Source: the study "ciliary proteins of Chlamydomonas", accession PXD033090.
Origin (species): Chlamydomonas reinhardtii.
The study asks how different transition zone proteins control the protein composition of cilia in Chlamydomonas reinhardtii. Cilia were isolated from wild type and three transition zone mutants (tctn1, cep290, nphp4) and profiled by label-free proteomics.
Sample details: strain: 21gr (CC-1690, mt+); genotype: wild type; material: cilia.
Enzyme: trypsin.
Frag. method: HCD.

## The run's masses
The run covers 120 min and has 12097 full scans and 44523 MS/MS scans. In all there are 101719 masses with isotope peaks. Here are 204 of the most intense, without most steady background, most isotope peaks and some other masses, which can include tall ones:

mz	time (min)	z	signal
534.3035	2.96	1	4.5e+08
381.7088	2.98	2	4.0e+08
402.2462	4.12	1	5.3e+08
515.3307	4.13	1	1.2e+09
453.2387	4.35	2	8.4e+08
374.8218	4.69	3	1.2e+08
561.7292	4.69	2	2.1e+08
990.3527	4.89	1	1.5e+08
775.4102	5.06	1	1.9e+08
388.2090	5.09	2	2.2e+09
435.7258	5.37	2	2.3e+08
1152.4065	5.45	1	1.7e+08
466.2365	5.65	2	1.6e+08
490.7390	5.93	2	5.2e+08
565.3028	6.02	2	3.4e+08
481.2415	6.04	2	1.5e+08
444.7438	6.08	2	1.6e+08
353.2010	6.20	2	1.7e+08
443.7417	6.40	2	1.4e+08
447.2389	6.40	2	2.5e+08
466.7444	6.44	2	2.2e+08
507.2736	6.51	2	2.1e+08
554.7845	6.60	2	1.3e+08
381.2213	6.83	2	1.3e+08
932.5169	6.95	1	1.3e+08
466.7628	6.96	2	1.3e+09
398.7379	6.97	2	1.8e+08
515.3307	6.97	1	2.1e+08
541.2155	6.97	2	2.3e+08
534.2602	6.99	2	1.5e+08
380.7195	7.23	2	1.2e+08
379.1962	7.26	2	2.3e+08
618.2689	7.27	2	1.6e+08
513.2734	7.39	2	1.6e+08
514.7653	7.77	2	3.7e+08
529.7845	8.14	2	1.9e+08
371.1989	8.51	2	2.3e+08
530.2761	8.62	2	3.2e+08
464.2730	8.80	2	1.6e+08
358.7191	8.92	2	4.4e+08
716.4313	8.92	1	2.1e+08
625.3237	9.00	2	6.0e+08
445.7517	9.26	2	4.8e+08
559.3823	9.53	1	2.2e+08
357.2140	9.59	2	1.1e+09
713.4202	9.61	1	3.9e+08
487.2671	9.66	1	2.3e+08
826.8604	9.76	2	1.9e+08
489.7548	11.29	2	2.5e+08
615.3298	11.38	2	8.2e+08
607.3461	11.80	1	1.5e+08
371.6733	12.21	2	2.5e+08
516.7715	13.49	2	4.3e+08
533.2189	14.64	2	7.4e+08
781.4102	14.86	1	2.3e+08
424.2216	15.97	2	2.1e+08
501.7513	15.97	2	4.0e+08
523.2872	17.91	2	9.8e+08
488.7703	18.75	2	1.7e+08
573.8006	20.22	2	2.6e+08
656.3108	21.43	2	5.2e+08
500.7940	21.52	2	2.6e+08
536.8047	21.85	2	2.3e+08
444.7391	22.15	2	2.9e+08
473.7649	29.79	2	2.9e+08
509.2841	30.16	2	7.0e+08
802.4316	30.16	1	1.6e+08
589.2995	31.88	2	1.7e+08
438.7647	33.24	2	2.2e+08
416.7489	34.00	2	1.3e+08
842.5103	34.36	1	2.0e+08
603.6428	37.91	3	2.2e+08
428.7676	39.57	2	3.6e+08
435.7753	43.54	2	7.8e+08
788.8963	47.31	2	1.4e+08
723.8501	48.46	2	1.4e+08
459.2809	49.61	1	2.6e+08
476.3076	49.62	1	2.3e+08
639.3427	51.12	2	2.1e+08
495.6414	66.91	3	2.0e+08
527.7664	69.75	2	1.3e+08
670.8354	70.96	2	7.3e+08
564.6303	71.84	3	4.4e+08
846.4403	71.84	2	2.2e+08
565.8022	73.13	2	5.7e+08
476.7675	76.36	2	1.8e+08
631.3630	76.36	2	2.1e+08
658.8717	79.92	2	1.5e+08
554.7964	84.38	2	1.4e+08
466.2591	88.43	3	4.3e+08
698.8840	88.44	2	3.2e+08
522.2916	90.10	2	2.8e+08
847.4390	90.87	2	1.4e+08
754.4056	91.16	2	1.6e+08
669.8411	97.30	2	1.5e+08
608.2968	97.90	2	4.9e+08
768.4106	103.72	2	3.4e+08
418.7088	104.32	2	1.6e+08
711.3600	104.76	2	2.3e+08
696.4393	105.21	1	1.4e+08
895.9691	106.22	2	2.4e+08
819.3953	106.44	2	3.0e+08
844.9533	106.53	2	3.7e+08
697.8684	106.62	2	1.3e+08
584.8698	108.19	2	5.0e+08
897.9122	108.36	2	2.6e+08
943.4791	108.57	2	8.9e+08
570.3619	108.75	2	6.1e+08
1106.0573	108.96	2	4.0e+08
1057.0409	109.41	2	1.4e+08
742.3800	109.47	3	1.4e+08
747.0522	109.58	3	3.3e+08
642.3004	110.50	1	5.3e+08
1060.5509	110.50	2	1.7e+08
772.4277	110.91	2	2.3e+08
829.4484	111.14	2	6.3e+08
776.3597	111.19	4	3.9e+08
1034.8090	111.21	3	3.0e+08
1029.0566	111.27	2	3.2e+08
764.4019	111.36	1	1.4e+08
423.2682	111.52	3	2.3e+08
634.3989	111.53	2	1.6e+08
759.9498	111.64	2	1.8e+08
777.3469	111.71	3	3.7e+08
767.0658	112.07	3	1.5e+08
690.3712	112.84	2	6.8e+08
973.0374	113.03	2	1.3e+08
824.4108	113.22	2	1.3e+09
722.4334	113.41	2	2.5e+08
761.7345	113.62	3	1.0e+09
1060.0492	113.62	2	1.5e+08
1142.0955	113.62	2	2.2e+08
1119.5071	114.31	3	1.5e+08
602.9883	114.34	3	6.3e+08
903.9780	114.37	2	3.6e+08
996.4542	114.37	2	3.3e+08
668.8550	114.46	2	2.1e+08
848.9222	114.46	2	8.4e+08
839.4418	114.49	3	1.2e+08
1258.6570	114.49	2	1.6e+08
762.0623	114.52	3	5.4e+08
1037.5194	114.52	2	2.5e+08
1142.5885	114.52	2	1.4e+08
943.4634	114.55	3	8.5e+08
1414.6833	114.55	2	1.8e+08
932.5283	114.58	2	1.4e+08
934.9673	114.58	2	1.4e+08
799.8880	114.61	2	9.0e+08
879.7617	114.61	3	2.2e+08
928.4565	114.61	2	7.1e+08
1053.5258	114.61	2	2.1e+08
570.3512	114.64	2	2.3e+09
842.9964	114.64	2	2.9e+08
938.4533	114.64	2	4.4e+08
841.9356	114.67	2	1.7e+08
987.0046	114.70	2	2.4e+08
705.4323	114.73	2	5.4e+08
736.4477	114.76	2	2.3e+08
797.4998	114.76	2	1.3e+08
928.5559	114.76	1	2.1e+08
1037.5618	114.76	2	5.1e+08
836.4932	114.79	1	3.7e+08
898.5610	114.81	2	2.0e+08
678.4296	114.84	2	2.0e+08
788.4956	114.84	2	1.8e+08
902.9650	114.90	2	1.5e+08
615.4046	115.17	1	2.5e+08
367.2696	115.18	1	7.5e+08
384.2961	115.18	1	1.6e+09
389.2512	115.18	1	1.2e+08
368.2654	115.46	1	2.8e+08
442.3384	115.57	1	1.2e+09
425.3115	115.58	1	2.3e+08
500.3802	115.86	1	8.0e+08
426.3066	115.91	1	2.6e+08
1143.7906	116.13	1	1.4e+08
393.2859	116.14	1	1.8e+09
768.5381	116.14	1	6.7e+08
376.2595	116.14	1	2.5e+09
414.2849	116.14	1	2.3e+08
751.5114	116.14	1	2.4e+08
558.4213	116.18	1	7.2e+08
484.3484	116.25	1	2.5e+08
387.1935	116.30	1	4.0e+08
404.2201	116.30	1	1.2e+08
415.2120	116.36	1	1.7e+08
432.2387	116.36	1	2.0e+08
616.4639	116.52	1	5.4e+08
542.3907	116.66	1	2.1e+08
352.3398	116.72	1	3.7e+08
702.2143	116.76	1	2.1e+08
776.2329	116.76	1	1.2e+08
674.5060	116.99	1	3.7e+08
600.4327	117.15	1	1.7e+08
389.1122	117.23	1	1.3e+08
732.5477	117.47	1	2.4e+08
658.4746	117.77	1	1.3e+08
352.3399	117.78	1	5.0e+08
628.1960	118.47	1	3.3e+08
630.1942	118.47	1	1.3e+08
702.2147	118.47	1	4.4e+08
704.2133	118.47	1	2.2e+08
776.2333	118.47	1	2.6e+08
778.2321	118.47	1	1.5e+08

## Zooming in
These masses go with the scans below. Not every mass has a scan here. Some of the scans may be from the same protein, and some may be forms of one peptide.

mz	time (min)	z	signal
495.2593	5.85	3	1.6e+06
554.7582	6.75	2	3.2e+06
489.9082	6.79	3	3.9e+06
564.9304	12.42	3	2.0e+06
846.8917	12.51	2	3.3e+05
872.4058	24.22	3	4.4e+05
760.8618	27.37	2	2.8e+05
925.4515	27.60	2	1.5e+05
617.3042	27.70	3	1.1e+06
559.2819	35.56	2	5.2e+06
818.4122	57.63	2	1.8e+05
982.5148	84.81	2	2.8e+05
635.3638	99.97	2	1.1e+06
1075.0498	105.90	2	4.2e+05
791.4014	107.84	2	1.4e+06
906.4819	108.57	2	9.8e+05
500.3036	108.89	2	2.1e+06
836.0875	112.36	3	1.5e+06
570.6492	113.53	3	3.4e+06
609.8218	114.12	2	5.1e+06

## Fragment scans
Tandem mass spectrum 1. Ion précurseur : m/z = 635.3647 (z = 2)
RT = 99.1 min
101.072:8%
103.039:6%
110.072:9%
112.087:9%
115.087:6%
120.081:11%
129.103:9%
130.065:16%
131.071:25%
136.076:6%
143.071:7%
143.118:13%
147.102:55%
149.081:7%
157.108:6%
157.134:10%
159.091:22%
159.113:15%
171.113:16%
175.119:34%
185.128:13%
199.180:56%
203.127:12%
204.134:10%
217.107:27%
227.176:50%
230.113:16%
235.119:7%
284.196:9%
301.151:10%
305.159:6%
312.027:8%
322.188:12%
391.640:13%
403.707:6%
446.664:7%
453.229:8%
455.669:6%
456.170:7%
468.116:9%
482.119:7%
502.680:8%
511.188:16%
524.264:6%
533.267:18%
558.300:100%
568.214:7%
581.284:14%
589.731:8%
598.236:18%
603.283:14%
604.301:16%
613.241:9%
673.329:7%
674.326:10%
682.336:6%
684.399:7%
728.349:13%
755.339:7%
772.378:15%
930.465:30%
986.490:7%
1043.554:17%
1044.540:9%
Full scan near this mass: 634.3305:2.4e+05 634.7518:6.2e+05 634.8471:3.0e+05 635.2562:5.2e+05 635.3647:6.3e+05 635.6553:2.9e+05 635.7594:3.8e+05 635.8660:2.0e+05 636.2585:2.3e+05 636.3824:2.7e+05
Matches: {"ILLGSLDPGAASR": 0.90}
Protein: Uncharacterized protein (CHLRE_12g497200v5, A8JGM3)
Annotation:
112.087  imm. R-NH3
157.108  y1-H2O
175.119  y1
199.180  a2
227.176  b2
230.113  int(AAS)
284.196  int(LLG)
558.300  y6
673.329  y7
930.465  y10
1043.554  y11

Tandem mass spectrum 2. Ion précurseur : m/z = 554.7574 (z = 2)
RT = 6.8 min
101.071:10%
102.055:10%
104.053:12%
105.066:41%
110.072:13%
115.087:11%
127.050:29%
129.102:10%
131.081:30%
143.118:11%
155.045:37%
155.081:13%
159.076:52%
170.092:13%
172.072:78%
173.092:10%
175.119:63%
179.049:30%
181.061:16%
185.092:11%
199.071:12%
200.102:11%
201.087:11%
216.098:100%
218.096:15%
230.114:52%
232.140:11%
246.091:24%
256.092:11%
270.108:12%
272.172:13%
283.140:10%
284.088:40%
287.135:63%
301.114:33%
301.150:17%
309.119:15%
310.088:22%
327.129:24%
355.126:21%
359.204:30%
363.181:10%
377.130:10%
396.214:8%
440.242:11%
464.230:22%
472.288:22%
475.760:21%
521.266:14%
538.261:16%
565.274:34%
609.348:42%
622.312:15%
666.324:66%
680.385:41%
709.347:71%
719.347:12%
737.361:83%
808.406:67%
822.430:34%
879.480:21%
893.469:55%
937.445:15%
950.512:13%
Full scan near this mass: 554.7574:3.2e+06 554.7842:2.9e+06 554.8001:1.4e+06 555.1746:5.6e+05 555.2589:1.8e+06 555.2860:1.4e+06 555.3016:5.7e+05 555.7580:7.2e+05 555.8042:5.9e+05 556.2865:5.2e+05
Matches: {"GNEAATTTMGR": 0.99}
Protein: EF-hand domain-containing protein (CHLRE_09g399215v5, A0A2K3DEV8)
Annotation:
102.055  imm. E
104.053  imm. M
155.045  b2-NH3
172.072  b2
175.119  y1
232.140  y2
283.140  y5 2+
284.088  b3-NH3
301.114  b3
355.126  b4-NH3
363.181  y3
464.230  y4
565.274  y5
666.324  y6
719.347  y7-H2O
737.361  y7
937.445  y9
Likely co-fragmented peptide: SQAISTSTGTR, 2+, precursor 554.78. Ions: b2 216.098, b3 287.135, y5 521.266, y6 622.312, y7 709.347, y8 822.430, y9 893.469

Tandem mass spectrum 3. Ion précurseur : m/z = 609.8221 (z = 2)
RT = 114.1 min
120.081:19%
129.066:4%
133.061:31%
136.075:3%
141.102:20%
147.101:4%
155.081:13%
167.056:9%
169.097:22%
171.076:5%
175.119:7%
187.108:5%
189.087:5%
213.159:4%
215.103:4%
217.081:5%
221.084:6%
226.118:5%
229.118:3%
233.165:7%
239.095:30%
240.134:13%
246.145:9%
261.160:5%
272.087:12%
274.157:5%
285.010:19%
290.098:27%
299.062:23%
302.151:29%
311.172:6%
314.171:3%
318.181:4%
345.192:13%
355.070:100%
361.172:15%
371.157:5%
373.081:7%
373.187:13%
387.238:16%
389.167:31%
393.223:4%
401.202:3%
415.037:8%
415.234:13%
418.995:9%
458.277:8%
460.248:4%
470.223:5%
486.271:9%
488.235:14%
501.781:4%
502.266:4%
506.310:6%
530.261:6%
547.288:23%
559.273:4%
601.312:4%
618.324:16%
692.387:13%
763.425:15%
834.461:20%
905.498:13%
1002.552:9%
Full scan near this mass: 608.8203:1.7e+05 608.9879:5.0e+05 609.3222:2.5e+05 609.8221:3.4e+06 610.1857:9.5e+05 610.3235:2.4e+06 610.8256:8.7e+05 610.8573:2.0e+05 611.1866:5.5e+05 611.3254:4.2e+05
Matches: {"TDPAAAWLAFR": 0.90}
Protein: EF-hand domain-containing protein (CHLRE_09g399215v5, A0A2K3DEV8)
Annotation:
120.081  imm. F
175.119  y1
189.087  a2
217.081  b2
393.223  y3
501.781  y9 2+
506.310  y4
692.387  y5
763.425  y6
834.461  y7
905.498  y8
1002.552  y9

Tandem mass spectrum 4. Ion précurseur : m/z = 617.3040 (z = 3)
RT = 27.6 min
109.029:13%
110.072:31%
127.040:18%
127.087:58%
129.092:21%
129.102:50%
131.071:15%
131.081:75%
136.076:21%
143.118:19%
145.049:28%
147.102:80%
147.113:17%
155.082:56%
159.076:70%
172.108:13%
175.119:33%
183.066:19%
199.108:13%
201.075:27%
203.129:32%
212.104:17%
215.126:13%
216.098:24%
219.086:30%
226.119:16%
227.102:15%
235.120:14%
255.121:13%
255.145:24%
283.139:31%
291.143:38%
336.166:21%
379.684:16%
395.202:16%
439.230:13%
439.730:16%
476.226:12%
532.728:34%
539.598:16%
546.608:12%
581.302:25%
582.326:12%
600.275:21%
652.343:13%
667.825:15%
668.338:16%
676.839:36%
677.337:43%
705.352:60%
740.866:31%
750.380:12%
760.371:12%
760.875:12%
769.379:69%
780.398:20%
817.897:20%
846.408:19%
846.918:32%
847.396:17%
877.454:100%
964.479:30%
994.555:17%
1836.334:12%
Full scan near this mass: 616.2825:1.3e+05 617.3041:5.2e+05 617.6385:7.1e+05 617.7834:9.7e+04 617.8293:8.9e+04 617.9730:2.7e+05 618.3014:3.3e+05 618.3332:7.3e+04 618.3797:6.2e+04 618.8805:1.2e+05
Matches: {"SAGPGAGPGPHSPGAASVYGR": 0.99}
Protein: Uncharacterized protein (CHLRE_12g497200v5, A8JGM3)
Annotation:
110.072  imm. H
127.087  int(GP-CO)
131.081  a2
136.076  imm. Y
155.082  int(GP)
159.076  b2
175.119  y1
212.104  int(GPG)
216.098  b3
226.119  int(AGP)
235.120  int(PH)
283.139  int(AGPG)
395.202  y3
439.230  y9 2+
476.226  int(PGPHS)
581.302  y5
652.343  y6
667.825  y14-H2O 2+
676.839  y14 2+
677.337  y14 2+ isotope
705.352  y15 2+
740.866  y16 2+
760.371  y17-H2O 2+
760.875  y17-NH3 2+
769.379  y17 2+
780.398  y8
817.897  y18 2+
846.408  y19 2+
877.454  y9
964.479  y10

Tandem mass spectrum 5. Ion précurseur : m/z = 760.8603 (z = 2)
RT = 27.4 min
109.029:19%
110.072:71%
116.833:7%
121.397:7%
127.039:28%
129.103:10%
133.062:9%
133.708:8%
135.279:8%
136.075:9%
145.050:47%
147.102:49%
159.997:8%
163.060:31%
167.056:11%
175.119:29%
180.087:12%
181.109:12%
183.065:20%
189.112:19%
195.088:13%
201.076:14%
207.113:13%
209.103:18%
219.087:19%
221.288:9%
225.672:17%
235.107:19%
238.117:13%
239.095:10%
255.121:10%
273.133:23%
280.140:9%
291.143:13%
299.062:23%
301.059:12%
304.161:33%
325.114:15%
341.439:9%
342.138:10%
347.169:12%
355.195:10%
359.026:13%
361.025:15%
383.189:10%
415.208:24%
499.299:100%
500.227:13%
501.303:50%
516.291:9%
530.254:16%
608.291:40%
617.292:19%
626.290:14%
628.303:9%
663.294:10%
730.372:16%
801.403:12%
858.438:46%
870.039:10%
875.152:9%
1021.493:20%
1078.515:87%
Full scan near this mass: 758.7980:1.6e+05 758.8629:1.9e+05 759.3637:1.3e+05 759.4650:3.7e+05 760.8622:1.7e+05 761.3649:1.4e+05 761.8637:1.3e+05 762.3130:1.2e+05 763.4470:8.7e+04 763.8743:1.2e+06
Matches: {"YAAHGYGALSPEER": 0.99}
Protein: EF-hand domain-containing protein (CHLRE_09g399215v5, A0A2K3DEV8)
Annotation:
110.072  imm. H
136.075  imm. Y
175.119  y1
207.113  a2
235.107  b2
280.140  int(AAH)
304.161  y2
500.227  b5
530.254  y4
608.291  y11 2+
617.292  y5
663.294  b6
730.372  y6
801.403  y7
858.438  y8
1021.493  y9
1078.515  y10

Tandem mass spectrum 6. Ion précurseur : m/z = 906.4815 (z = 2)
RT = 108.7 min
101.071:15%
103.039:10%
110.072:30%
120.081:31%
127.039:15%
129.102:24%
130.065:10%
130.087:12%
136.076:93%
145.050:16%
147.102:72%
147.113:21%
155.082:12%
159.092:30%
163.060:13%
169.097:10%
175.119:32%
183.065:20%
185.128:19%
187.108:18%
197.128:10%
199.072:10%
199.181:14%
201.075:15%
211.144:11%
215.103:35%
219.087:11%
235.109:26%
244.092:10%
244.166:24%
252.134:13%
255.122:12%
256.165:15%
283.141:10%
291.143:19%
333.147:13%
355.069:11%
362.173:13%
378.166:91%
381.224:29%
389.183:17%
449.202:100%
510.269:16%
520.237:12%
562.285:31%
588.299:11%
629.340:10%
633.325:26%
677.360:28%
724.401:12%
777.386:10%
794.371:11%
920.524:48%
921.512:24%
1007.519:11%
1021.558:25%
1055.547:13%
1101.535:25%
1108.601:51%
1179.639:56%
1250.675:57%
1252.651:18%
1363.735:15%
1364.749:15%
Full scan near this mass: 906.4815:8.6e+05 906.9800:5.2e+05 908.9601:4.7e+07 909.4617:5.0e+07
Matches: {"DVYALAASTPVTLEHPK": 0.99}
Protein: arginine--tRNA ligase (CHLRE_03g143887v5, A0A2K3DV46)
Annotation:
110.072  imm. H
129.102  y1-H2O
130.087  y1-NH3
136.076  imm. Y
147.113  y1
185.128  int(AL)
187.108  a2
197.128  int(PV)
215.103  b2
235.109  int(YA)
244.166  y2
256.165  int(ALA)
378.166  b3
381.224  y3
449.202  b4
510.269  y4
562.285  b5
633.325  b6
677.360  int(PVTLEH)
724.401  y6
920.524  y8
1108.601  y10
1179.639  y11
1250.675  y12

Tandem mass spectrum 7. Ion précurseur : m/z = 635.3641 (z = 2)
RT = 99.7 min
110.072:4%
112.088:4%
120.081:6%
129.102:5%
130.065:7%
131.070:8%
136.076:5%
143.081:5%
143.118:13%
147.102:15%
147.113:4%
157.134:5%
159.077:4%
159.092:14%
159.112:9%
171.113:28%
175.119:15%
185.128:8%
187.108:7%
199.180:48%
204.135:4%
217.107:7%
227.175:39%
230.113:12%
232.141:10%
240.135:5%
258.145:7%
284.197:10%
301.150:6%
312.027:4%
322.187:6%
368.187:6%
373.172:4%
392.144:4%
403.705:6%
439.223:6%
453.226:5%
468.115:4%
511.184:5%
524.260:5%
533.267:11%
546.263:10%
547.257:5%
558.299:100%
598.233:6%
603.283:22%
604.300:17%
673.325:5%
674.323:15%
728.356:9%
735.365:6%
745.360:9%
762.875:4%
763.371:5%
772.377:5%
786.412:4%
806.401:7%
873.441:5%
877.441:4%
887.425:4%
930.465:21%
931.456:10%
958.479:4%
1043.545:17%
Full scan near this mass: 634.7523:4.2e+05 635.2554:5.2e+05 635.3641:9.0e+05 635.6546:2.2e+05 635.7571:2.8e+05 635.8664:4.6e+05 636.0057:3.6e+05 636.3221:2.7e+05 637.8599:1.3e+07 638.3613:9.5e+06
Same precursor as scan 1. Shared peaks include scan 1's b2, y1, y6, y7, y10 and y11.
Matches: {"ILLGSLDPGAASR": 0.99}
Protein: Uncharacterized protein (CHLRE_12g497200v5, A8JGM3)
Annotation:
112.088  imm. R-NH3
175.119  y1
199.180  a2
227.175  b2
230.113  int(AAS)
240.135  int(LGS-H2O)
258.145  int(LGS)
284.197  int(LLG)
373.172  int(GSLD)
558.299  y6
673.325  y7
786.412  y8
873.441  y9
930.465  y10
1043.545  y11

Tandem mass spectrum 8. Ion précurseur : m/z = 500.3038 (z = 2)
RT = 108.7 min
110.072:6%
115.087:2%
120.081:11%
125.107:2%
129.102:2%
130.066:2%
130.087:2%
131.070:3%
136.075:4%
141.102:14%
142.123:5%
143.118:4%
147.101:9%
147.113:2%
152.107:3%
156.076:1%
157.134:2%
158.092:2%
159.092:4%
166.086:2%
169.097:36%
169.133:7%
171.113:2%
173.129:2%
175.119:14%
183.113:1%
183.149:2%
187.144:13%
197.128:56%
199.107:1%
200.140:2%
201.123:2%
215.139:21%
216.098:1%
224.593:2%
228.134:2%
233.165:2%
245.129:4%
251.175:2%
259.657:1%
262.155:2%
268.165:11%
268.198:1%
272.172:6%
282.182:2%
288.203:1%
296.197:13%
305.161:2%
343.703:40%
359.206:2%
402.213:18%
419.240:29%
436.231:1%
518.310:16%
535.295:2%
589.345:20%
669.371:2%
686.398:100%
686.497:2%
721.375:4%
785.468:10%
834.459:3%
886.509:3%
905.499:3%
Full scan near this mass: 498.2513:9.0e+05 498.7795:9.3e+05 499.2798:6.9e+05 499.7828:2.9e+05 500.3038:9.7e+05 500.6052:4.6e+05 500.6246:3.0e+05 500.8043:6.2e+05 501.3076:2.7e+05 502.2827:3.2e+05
Matches: {"LTVPAVPFR": 0.99}
Protein: EF-hand domain-containing protein (CHLRE_09g399215v5, A0A2K3DEV8)
Annotation:
120.081  imm. F
141.102  int(PA-CO)
143.118  int(AV-CO)
158.092  y1-NH3
169.097  int(PA)
171.113  int(AV)
173.129  int(TV-CO)
175.119  y1
183.113  int(TV-H2O)
187.144  a2
197.128  b2-H2O
201.123  int(TV)
215.139  b2
245.129  int(PF)
259.657  y4 2+
268.165  int(VPA)
296.197  b3-H2O
305.161  y2-NH3
343.703  y6 2+
402.213  y3-NH3
419.240  y3
518.310  y4
589.345  y5
669.371  y6-NH3
686.398  y6
785.468  y7
886.509  y8

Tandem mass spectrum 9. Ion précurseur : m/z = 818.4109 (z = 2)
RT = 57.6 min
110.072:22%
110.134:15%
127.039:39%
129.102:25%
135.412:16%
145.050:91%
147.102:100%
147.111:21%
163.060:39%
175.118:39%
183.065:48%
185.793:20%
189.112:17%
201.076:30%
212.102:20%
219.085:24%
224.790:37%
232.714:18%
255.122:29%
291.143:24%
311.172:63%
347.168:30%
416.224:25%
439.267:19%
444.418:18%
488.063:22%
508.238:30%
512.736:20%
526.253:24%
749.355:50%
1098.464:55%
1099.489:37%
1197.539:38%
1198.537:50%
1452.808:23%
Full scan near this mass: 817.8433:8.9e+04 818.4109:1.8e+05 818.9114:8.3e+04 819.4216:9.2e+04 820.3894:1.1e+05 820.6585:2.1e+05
Matches: {"KPNVVAYDGFEPSGR": 0.90}
Protein: tyrosine--tRNA ligase (CHLRE_03g145727v5, A0A2K3DVA7)
Annotation:
175.118  y1
416.224  y4
439.267  b4
749.355  y7
1098.464  y10
1197.539  y11
1198.537  y11 isotope

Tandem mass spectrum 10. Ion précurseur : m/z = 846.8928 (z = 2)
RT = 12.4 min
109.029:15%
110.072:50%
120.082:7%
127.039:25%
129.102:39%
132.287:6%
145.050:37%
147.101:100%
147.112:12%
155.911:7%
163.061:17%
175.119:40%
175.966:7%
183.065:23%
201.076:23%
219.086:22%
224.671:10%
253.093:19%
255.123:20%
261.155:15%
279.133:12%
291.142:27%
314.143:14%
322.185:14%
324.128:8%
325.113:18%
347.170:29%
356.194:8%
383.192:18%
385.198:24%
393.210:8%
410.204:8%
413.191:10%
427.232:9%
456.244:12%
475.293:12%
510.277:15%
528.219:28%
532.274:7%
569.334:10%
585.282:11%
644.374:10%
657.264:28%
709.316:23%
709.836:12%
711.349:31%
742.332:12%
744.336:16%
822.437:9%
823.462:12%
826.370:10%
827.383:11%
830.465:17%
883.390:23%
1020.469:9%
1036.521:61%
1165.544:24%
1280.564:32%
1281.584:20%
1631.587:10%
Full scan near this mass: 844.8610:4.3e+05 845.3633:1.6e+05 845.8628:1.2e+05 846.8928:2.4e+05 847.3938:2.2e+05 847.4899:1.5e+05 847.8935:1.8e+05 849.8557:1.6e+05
Matches: {"FGAHDEPIDSNPHTR": 0.99}
Protein: Uncharacterized protein (CHLRE_12g497200v5, A8JGM3)
Annotation:
110.072  imm. H
120.082  imm. F
175.119  y1
324.128  int(AHD)
385.198  a4
413.191  b4
510.277  y4
528.219  b5
657.264  b6
709.316  b13 2+
711.349  y6
826.370  y7
1036.521  y9
1165.544  y10
1280.564  b12

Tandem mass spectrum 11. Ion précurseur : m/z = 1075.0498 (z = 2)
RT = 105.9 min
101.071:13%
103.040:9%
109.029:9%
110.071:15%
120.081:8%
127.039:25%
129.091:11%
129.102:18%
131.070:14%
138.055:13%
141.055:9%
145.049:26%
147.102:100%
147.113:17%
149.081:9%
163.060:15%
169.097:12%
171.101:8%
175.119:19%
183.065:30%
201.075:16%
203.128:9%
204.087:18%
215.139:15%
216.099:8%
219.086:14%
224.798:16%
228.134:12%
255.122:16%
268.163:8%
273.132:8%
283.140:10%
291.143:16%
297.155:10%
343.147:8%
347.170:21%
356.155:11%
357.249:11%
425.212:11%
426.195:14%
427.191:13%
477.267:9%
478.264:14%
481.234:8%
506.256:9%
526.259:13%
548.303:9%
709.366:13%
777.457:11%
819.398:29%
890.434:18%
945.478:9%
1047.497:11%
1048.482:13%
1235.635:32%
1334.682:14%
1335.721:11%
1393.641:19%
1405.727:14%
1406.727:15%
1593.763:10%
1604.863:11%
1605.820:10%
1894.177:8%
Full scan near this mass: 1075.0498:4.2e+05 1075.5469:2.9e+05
Matches: unidentified

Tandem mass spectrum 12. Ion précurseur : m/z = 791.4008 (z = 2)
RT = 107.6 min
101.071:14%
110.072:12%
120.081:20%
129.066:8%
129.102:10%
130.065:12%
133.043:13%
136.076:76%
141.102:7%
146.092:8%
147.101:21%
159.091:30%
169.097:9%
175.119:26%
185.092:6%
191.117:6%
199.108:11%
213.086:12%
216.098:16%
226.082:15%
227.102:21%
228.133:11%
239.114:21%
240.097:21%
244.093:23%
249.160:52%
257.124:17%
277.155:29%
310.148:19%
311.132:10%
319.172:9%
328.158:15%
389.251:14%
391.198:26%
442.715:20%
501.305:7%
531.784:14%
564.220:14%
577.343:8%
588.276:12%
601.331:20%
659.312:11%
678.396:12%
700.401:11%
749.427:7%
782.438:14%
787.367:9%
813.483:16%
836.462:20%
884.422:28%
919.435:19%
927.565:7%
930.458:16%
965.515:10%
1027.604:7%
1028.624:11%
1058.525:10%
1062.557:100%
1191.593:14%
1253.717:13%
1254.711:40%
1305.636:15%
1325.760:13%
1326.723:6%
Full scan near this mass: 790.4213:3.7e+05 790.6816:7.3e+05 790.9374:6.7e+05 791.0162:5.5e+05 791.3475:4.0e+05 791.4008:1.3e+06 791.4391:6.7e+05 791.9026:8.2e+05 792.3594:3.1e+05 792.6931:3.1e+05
Matches: {"YLNEPESATAFLAR": 0.99}
Protein: EF-hand domain-containing protein (CHLRE_09g399215v5, A0A2K3DEV8)
Annotation:
120.081  imm. F
136.076  imm. Y
175.119  y1
249.160  a2
277.155  b2
391.198  b3
531.784  y10 2+
577.343  y5
678.396  y6
749.427  y7
836.462  y8
965.515  y9
1062.557  y10
1191.593  y11
1305.636  y12
Likely co-fragmented peptide: QQAPETIIVPDTLR, 2+, precursor 790.94. Ions: b2 257.124, y3 389.251, y5 601.331, y6 700.401, y7 813.483, y11 1253.717

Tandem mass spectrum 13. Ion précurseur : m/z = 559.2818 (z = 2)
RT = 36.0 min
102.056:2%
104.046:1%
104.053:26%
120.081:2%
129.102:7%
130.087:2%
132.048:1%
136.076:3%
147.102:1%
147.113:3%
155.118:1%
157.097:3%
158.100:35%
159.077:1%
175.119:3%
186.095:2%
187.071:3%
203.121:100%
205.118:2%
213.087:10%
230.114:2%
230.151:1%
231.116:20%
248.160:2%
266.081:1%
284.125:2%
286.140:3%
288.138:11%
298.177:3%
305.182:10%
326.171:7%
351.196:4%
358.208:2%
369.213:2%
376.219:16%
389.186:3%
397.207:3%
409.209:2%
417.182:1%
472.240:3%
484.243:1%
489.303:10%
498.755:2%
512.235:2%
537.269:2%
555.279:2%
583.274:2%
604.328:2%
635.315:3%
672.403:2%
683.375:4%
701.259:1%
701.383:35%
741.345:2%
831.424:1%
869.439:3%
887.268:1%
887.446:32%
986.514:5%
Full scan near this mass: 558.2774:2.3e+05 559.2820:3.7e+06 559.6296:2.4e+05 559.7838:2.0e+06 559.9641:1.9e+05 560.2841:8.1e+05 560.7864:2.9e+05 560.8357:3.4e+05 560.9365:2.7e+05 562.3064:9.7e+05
Matches: {"MVGEPDIAGTK": 0.99}
Protein: Vegetative cell wall protein gp1 (GP1, Q9FPQ6)
Annotation:
102.056  imm. E
104.053  imm. M
129.102  y1-H2O
130.087  y1-NH3
147.113  y1
157.097  int(VG)
159.077  int(GT)
187.071  int(GE)
203.121  a2
213.087  int(PD)
230.114  int(AGT)
230.151  y2-H2O
231.116  b2
248.160  y2
284.125  int(GEP)
286.140  int(VGE)
288.138  b3
305.182  y3
326.171  int(PDI)
351.196  y7 2+
358.208  y4-H2O
376.219  y4
389.186  a4
397.207  int(PDIA)
417.182  b4
489.303  y5
555.279  int(PDIAGT)
604.328  y6
683.375  y7-H2O
701.383  y7
869.439  y9-H2O
887.446  y9
986.514  y10

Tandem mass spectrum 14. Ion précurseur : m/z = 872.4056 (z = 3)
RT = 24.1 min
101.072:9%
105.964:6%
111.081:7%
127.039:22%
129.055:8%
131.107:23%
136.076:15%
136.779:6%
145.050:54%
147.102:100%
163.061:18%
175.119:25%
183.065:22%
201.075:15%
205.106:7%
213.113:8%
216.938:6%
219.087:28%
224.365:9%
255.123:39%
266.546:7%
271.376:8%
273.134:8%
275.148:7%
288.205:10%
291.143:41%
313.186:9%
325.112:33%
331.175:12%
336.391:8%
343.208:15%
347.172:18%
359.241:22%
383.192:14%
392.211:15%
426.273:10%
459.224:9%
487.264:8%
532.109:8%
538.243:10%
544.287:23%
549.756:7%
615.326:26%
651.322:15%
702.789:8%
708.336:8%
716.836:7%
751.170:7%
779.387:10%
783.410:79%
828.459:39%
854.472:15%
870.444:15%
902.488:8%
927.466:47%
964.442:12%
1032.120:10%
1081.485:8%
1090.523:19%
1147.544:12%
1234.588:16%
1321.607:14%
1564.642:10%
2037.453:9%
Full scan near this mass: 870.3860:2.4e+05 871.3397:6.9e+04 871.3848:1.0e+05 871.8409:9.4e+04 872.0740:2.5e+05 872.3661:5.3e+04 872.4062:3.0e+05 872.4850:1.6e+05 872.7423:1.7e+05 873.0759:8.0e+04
Matches: {"ASQGHGIGAGGAGSGGASSGYGSPAAGGSPAR selected as M+1": 0.99}
Protein: EF-hand domain-containing protein (CHLRE_09g399215v5, A0A2K3DEV8)
Annotation:
101.072  imm. Q
136.076  imm. Y
175.119  y1
343.208  y3
392.211  y9 2+
487.264  y5
538.243  b6
544.287  y6
615.326  y7
651.322  b7
708.336  b8
716.836  y17-NH3 2+
779.387  b9
783.410  y9
870.444  y10
927.466  y11
964.442  b12
1090.523  y12
1147.544  y13
1234.588  y14
1321.607  y15

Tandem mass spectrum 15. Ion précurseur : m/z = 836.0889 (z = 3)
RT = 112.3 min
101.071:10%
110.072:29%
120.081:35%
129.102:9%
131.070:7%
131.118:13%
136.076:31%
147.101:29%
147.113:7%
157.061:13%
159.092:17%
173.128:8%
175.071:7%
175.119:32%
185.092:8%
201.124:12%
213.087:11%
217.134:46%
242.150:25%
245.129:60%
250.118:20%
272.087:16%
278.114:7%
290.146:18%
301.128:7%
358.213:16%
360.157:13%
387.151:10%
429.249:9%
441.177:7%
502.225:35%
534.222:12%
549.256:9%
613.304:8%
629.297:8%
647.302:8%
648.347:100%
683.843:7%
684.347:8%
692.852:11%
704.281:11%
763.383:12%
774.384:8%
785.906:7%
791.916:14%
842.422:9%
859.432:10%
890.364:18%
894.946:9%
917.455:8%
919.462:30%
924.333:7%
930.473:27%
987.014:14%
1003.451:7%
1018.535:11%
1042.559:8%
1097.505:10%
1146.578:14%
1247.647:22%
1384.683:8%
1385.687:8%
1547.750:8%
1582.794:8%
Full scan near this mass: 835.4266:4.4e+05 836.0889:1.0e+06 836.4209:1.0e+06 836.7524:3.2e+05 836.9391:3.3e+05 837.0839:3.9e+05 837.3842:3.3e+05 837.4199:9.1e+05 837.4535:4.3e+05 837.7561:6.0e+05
Matches: {"SSDPFIAAGIYHTQVGVDPAYAAR": 0.99}
Protein: Uncharacterized protein (CHLRE_12g497200v5, A8JGM3)
Annotation:
101.071  imm. Q
110.072  imm. H
120.081  imm. F
136.076  imm. Y
157.061  b2-H2O
175.071  b2
175.119  y1
185.092  int(DP-CO)
213.087  int(DP)
217.134  int(PF-CO)
242.150  int(AGI)
245.129  int(PF)
272.087  b3-H2O
301.128  int(YH)
358.213  int(PFI)
360.157  int(DPF)
387.151  b4
429.249  int(PFIA)
534.222  b5
629.297  b6-H2O
647.302  b6
648.347  y6
683.843  y13-H2O 2+
684.347  y13-NH3 2+
692.852  y13 2+
763.383  y7
774.384  y14 2+
859.432  y16 2+
894.946  y17 2+
919.462  y9
930.473  y18 2+
987.014  y19 2+
1018.535  y10
1146.578  y11
1247.647  y12
1384.683  y13
1385.687  y13 isotope
1547.750  y14

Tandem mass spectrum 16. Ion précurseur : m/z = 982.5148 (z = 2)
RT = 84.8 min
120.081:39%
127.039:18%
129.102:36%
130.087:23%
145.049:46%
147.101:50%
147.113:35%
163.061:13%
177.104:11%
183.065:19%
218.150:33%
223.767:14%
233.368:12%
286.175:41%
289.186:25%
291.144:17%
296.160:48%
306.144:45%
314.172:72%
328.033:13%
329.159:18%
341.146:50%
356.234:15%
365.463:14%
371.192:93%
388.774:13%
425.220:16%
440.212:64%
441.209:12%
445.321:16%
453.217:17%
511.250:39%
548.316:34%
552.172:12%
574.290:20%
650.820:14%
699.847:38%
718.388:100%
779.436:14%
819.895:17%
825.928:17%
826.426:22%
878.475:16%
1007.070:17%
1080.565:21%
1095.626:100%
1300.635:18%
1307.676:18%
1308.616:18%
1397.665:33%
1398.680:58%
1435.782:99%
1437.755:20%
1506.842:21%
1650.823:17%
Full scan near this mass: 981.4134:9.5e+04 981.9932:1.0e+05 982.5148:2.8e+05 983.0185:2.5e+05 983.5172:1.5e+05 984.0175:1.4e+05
Matches: {"(+42.01)-ASIGSAPGADPLRPSANAAAK": 0.90}
Protein: Uncharacterized protein (CHLRE_12g497200v5, A8JGM3)
Annotation:
129.102  y1-H2O
130.087  y1-NH3
147.113  y1
218.150  y2
286.175  a3
289.186  y3
296.160  b3-H2O
314.172  b3
341.146  int(PGAD)
371.192  b4
440.212  b5-H2O
441.209  int(PSANA)
511.250  b6-H2O
548.316  y11 2+
718.388  y15 2+
825.928  y18 2+
826.426  y18 2+ isotope
1095.626  y11
1435.782  y15

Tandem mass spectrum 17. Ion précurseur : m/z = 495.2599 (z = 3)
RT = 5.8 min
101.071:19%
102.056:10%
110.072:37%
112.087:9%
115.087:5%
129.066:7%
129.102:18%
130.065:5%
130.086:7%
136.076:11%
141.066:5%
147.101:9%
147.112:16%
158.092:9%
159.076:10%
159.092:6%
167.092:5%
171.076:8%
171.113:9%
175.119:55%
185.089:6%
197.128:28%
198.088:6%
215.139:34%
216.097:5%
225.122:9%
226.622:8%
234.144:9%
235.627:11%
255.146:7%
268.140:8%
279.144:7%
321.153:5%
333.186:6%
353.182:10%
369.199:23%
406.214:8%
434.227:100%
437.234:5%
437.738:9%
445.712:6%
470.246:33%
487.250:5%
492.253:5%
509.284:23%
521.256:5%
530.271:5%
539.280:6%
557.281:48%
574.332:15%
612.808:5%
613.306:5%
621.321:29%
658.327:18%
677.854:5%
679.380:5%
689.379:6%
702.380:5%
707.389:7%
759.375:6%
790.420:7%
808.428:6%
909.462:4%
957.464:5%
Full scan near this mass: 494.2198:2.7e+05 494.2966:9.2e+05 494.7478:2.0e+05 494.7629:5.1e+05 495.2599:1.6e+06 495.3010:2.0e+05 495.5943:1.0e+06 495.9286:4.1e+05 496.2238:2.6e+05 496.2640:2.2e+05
Matches: {"ELQRPTTTSTGHR": 0.99}
Protein: Uncharacterized protein (CHLRE_03g170050v5, A8IES9)
Annotation:
101.071  imm. Q
102.056  a1
110.072  imm. H
112.087  imm. R-NH3
141.066  int(TG-H2O)
158.092  y1-NH3
159.076  int(TG)
175.119  y1
215.139  a2
225.122  b2-H2O
226.622  y4-H2O 2+
235.627  y4 2+
255.146  b4-H2O 2+
279.144  y5 2+
321.153  y6-NH3 2+
353.182  b3-H2O
369.199  y3
470.246  y4
509.284  b4-H2O
557.281  y5
612.808  y11-NH3 2+
613.306  y11-NH3 2+ isotope
621.321  y11 2+
658.327  y6
707.389  b6-H2O
759.375  y7
808.428  b7-H2O

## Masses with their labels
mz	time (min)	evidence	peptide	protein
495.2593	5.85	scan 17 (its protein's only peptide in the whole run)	ELQRPTTTSTGHR	Uncharacterized protein (A8IES9) (rests on one peptide)
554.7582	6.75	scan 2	GNEAATTTMGR	EF-hand domain-containing protein (A0A2K3DEV8)
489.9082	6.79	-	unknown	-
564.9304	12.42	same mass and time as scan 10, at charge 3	FGAHDEPIDSNPHTR	Uncharacterized protein (A8JGM3)
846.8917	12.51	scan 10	FGAHDEPIDSNPHTR	Uncharacterized protein (A8JGM3)
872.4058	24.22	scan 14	ASQGHGIGAGGAGSGGASSGYGSPAAGGSPAR selected as M+1	EF-hand domain-containing protein (A0A2K3DEV8)
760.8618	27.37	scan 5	YAAHGYGALSPEER	EF-hand domain-containing protein (A0A2K3DEV8)
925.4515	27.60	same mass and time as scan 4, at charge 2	SAGPGAGPGPHSPGAASVYGR	Uncharacterized protein (A8JGM3)
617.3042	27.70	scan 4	SAGPGAGPGPHSPGAASVYGR	Uncharacterized protein (A8JGM3)
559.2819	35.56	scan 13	MVGEPDIAGTK	GP1
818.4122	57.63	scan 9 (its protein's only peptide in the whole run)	KPNVVAYDGFEPSGR	tyrosine--tRNA ligase (A0A2K3DVA7) (rests on one peptide)
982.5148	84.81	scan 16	(+42.01)-ASIGSAPGADPLRPSANAAAK	Uncharacterized protein (A8JGM3)
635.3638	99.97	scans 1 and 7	ILLGSLDPGAASR	Uncharacterized protein (A8JGM3)
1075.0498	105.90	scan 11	unknown	-
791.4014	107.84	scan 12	YLNEPESATAFLAR	EF-hand domain-containing protein (A0A2K3DEV8)
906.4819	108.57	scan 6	DVYALAASTPVTLEHPK	arginine--tRNA ligase (A0A2K3DV46)
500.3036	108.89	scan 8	LTVPAVPFR	EF-hand domain-containing protein (A0A2K3DEV8)
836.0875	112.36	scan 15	SSDPFIAAGIYHTQVGVDPAYAAR	Uncharacterized protein (A8JGM3)
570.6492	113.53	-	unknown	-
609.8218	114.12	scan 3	TDPAAAWLAFR	EF-hand domain-containing protein (A0A2K3DEV8)

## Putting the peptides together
- Scans 1, 4, 7, 10, 15 and 16: 5 peptides of Uncharacterized protein (CHLRE_12g497200v5, A8JGM3). These scans cover residues 2-22, 143-155, 293-307, 414-434 and 504-527 of its 739 residues.
- Scans 2, 3, 5, 8, 12 and 14: 6 peptides of EF-hand domain-containing protein (CHLRE_09g399215v5, A0A2K3DEV8). These scans cover residues 166-176, 218-249, 562-575, 770-783, 1059-1069 and 1117-1125 of its 1356 residues.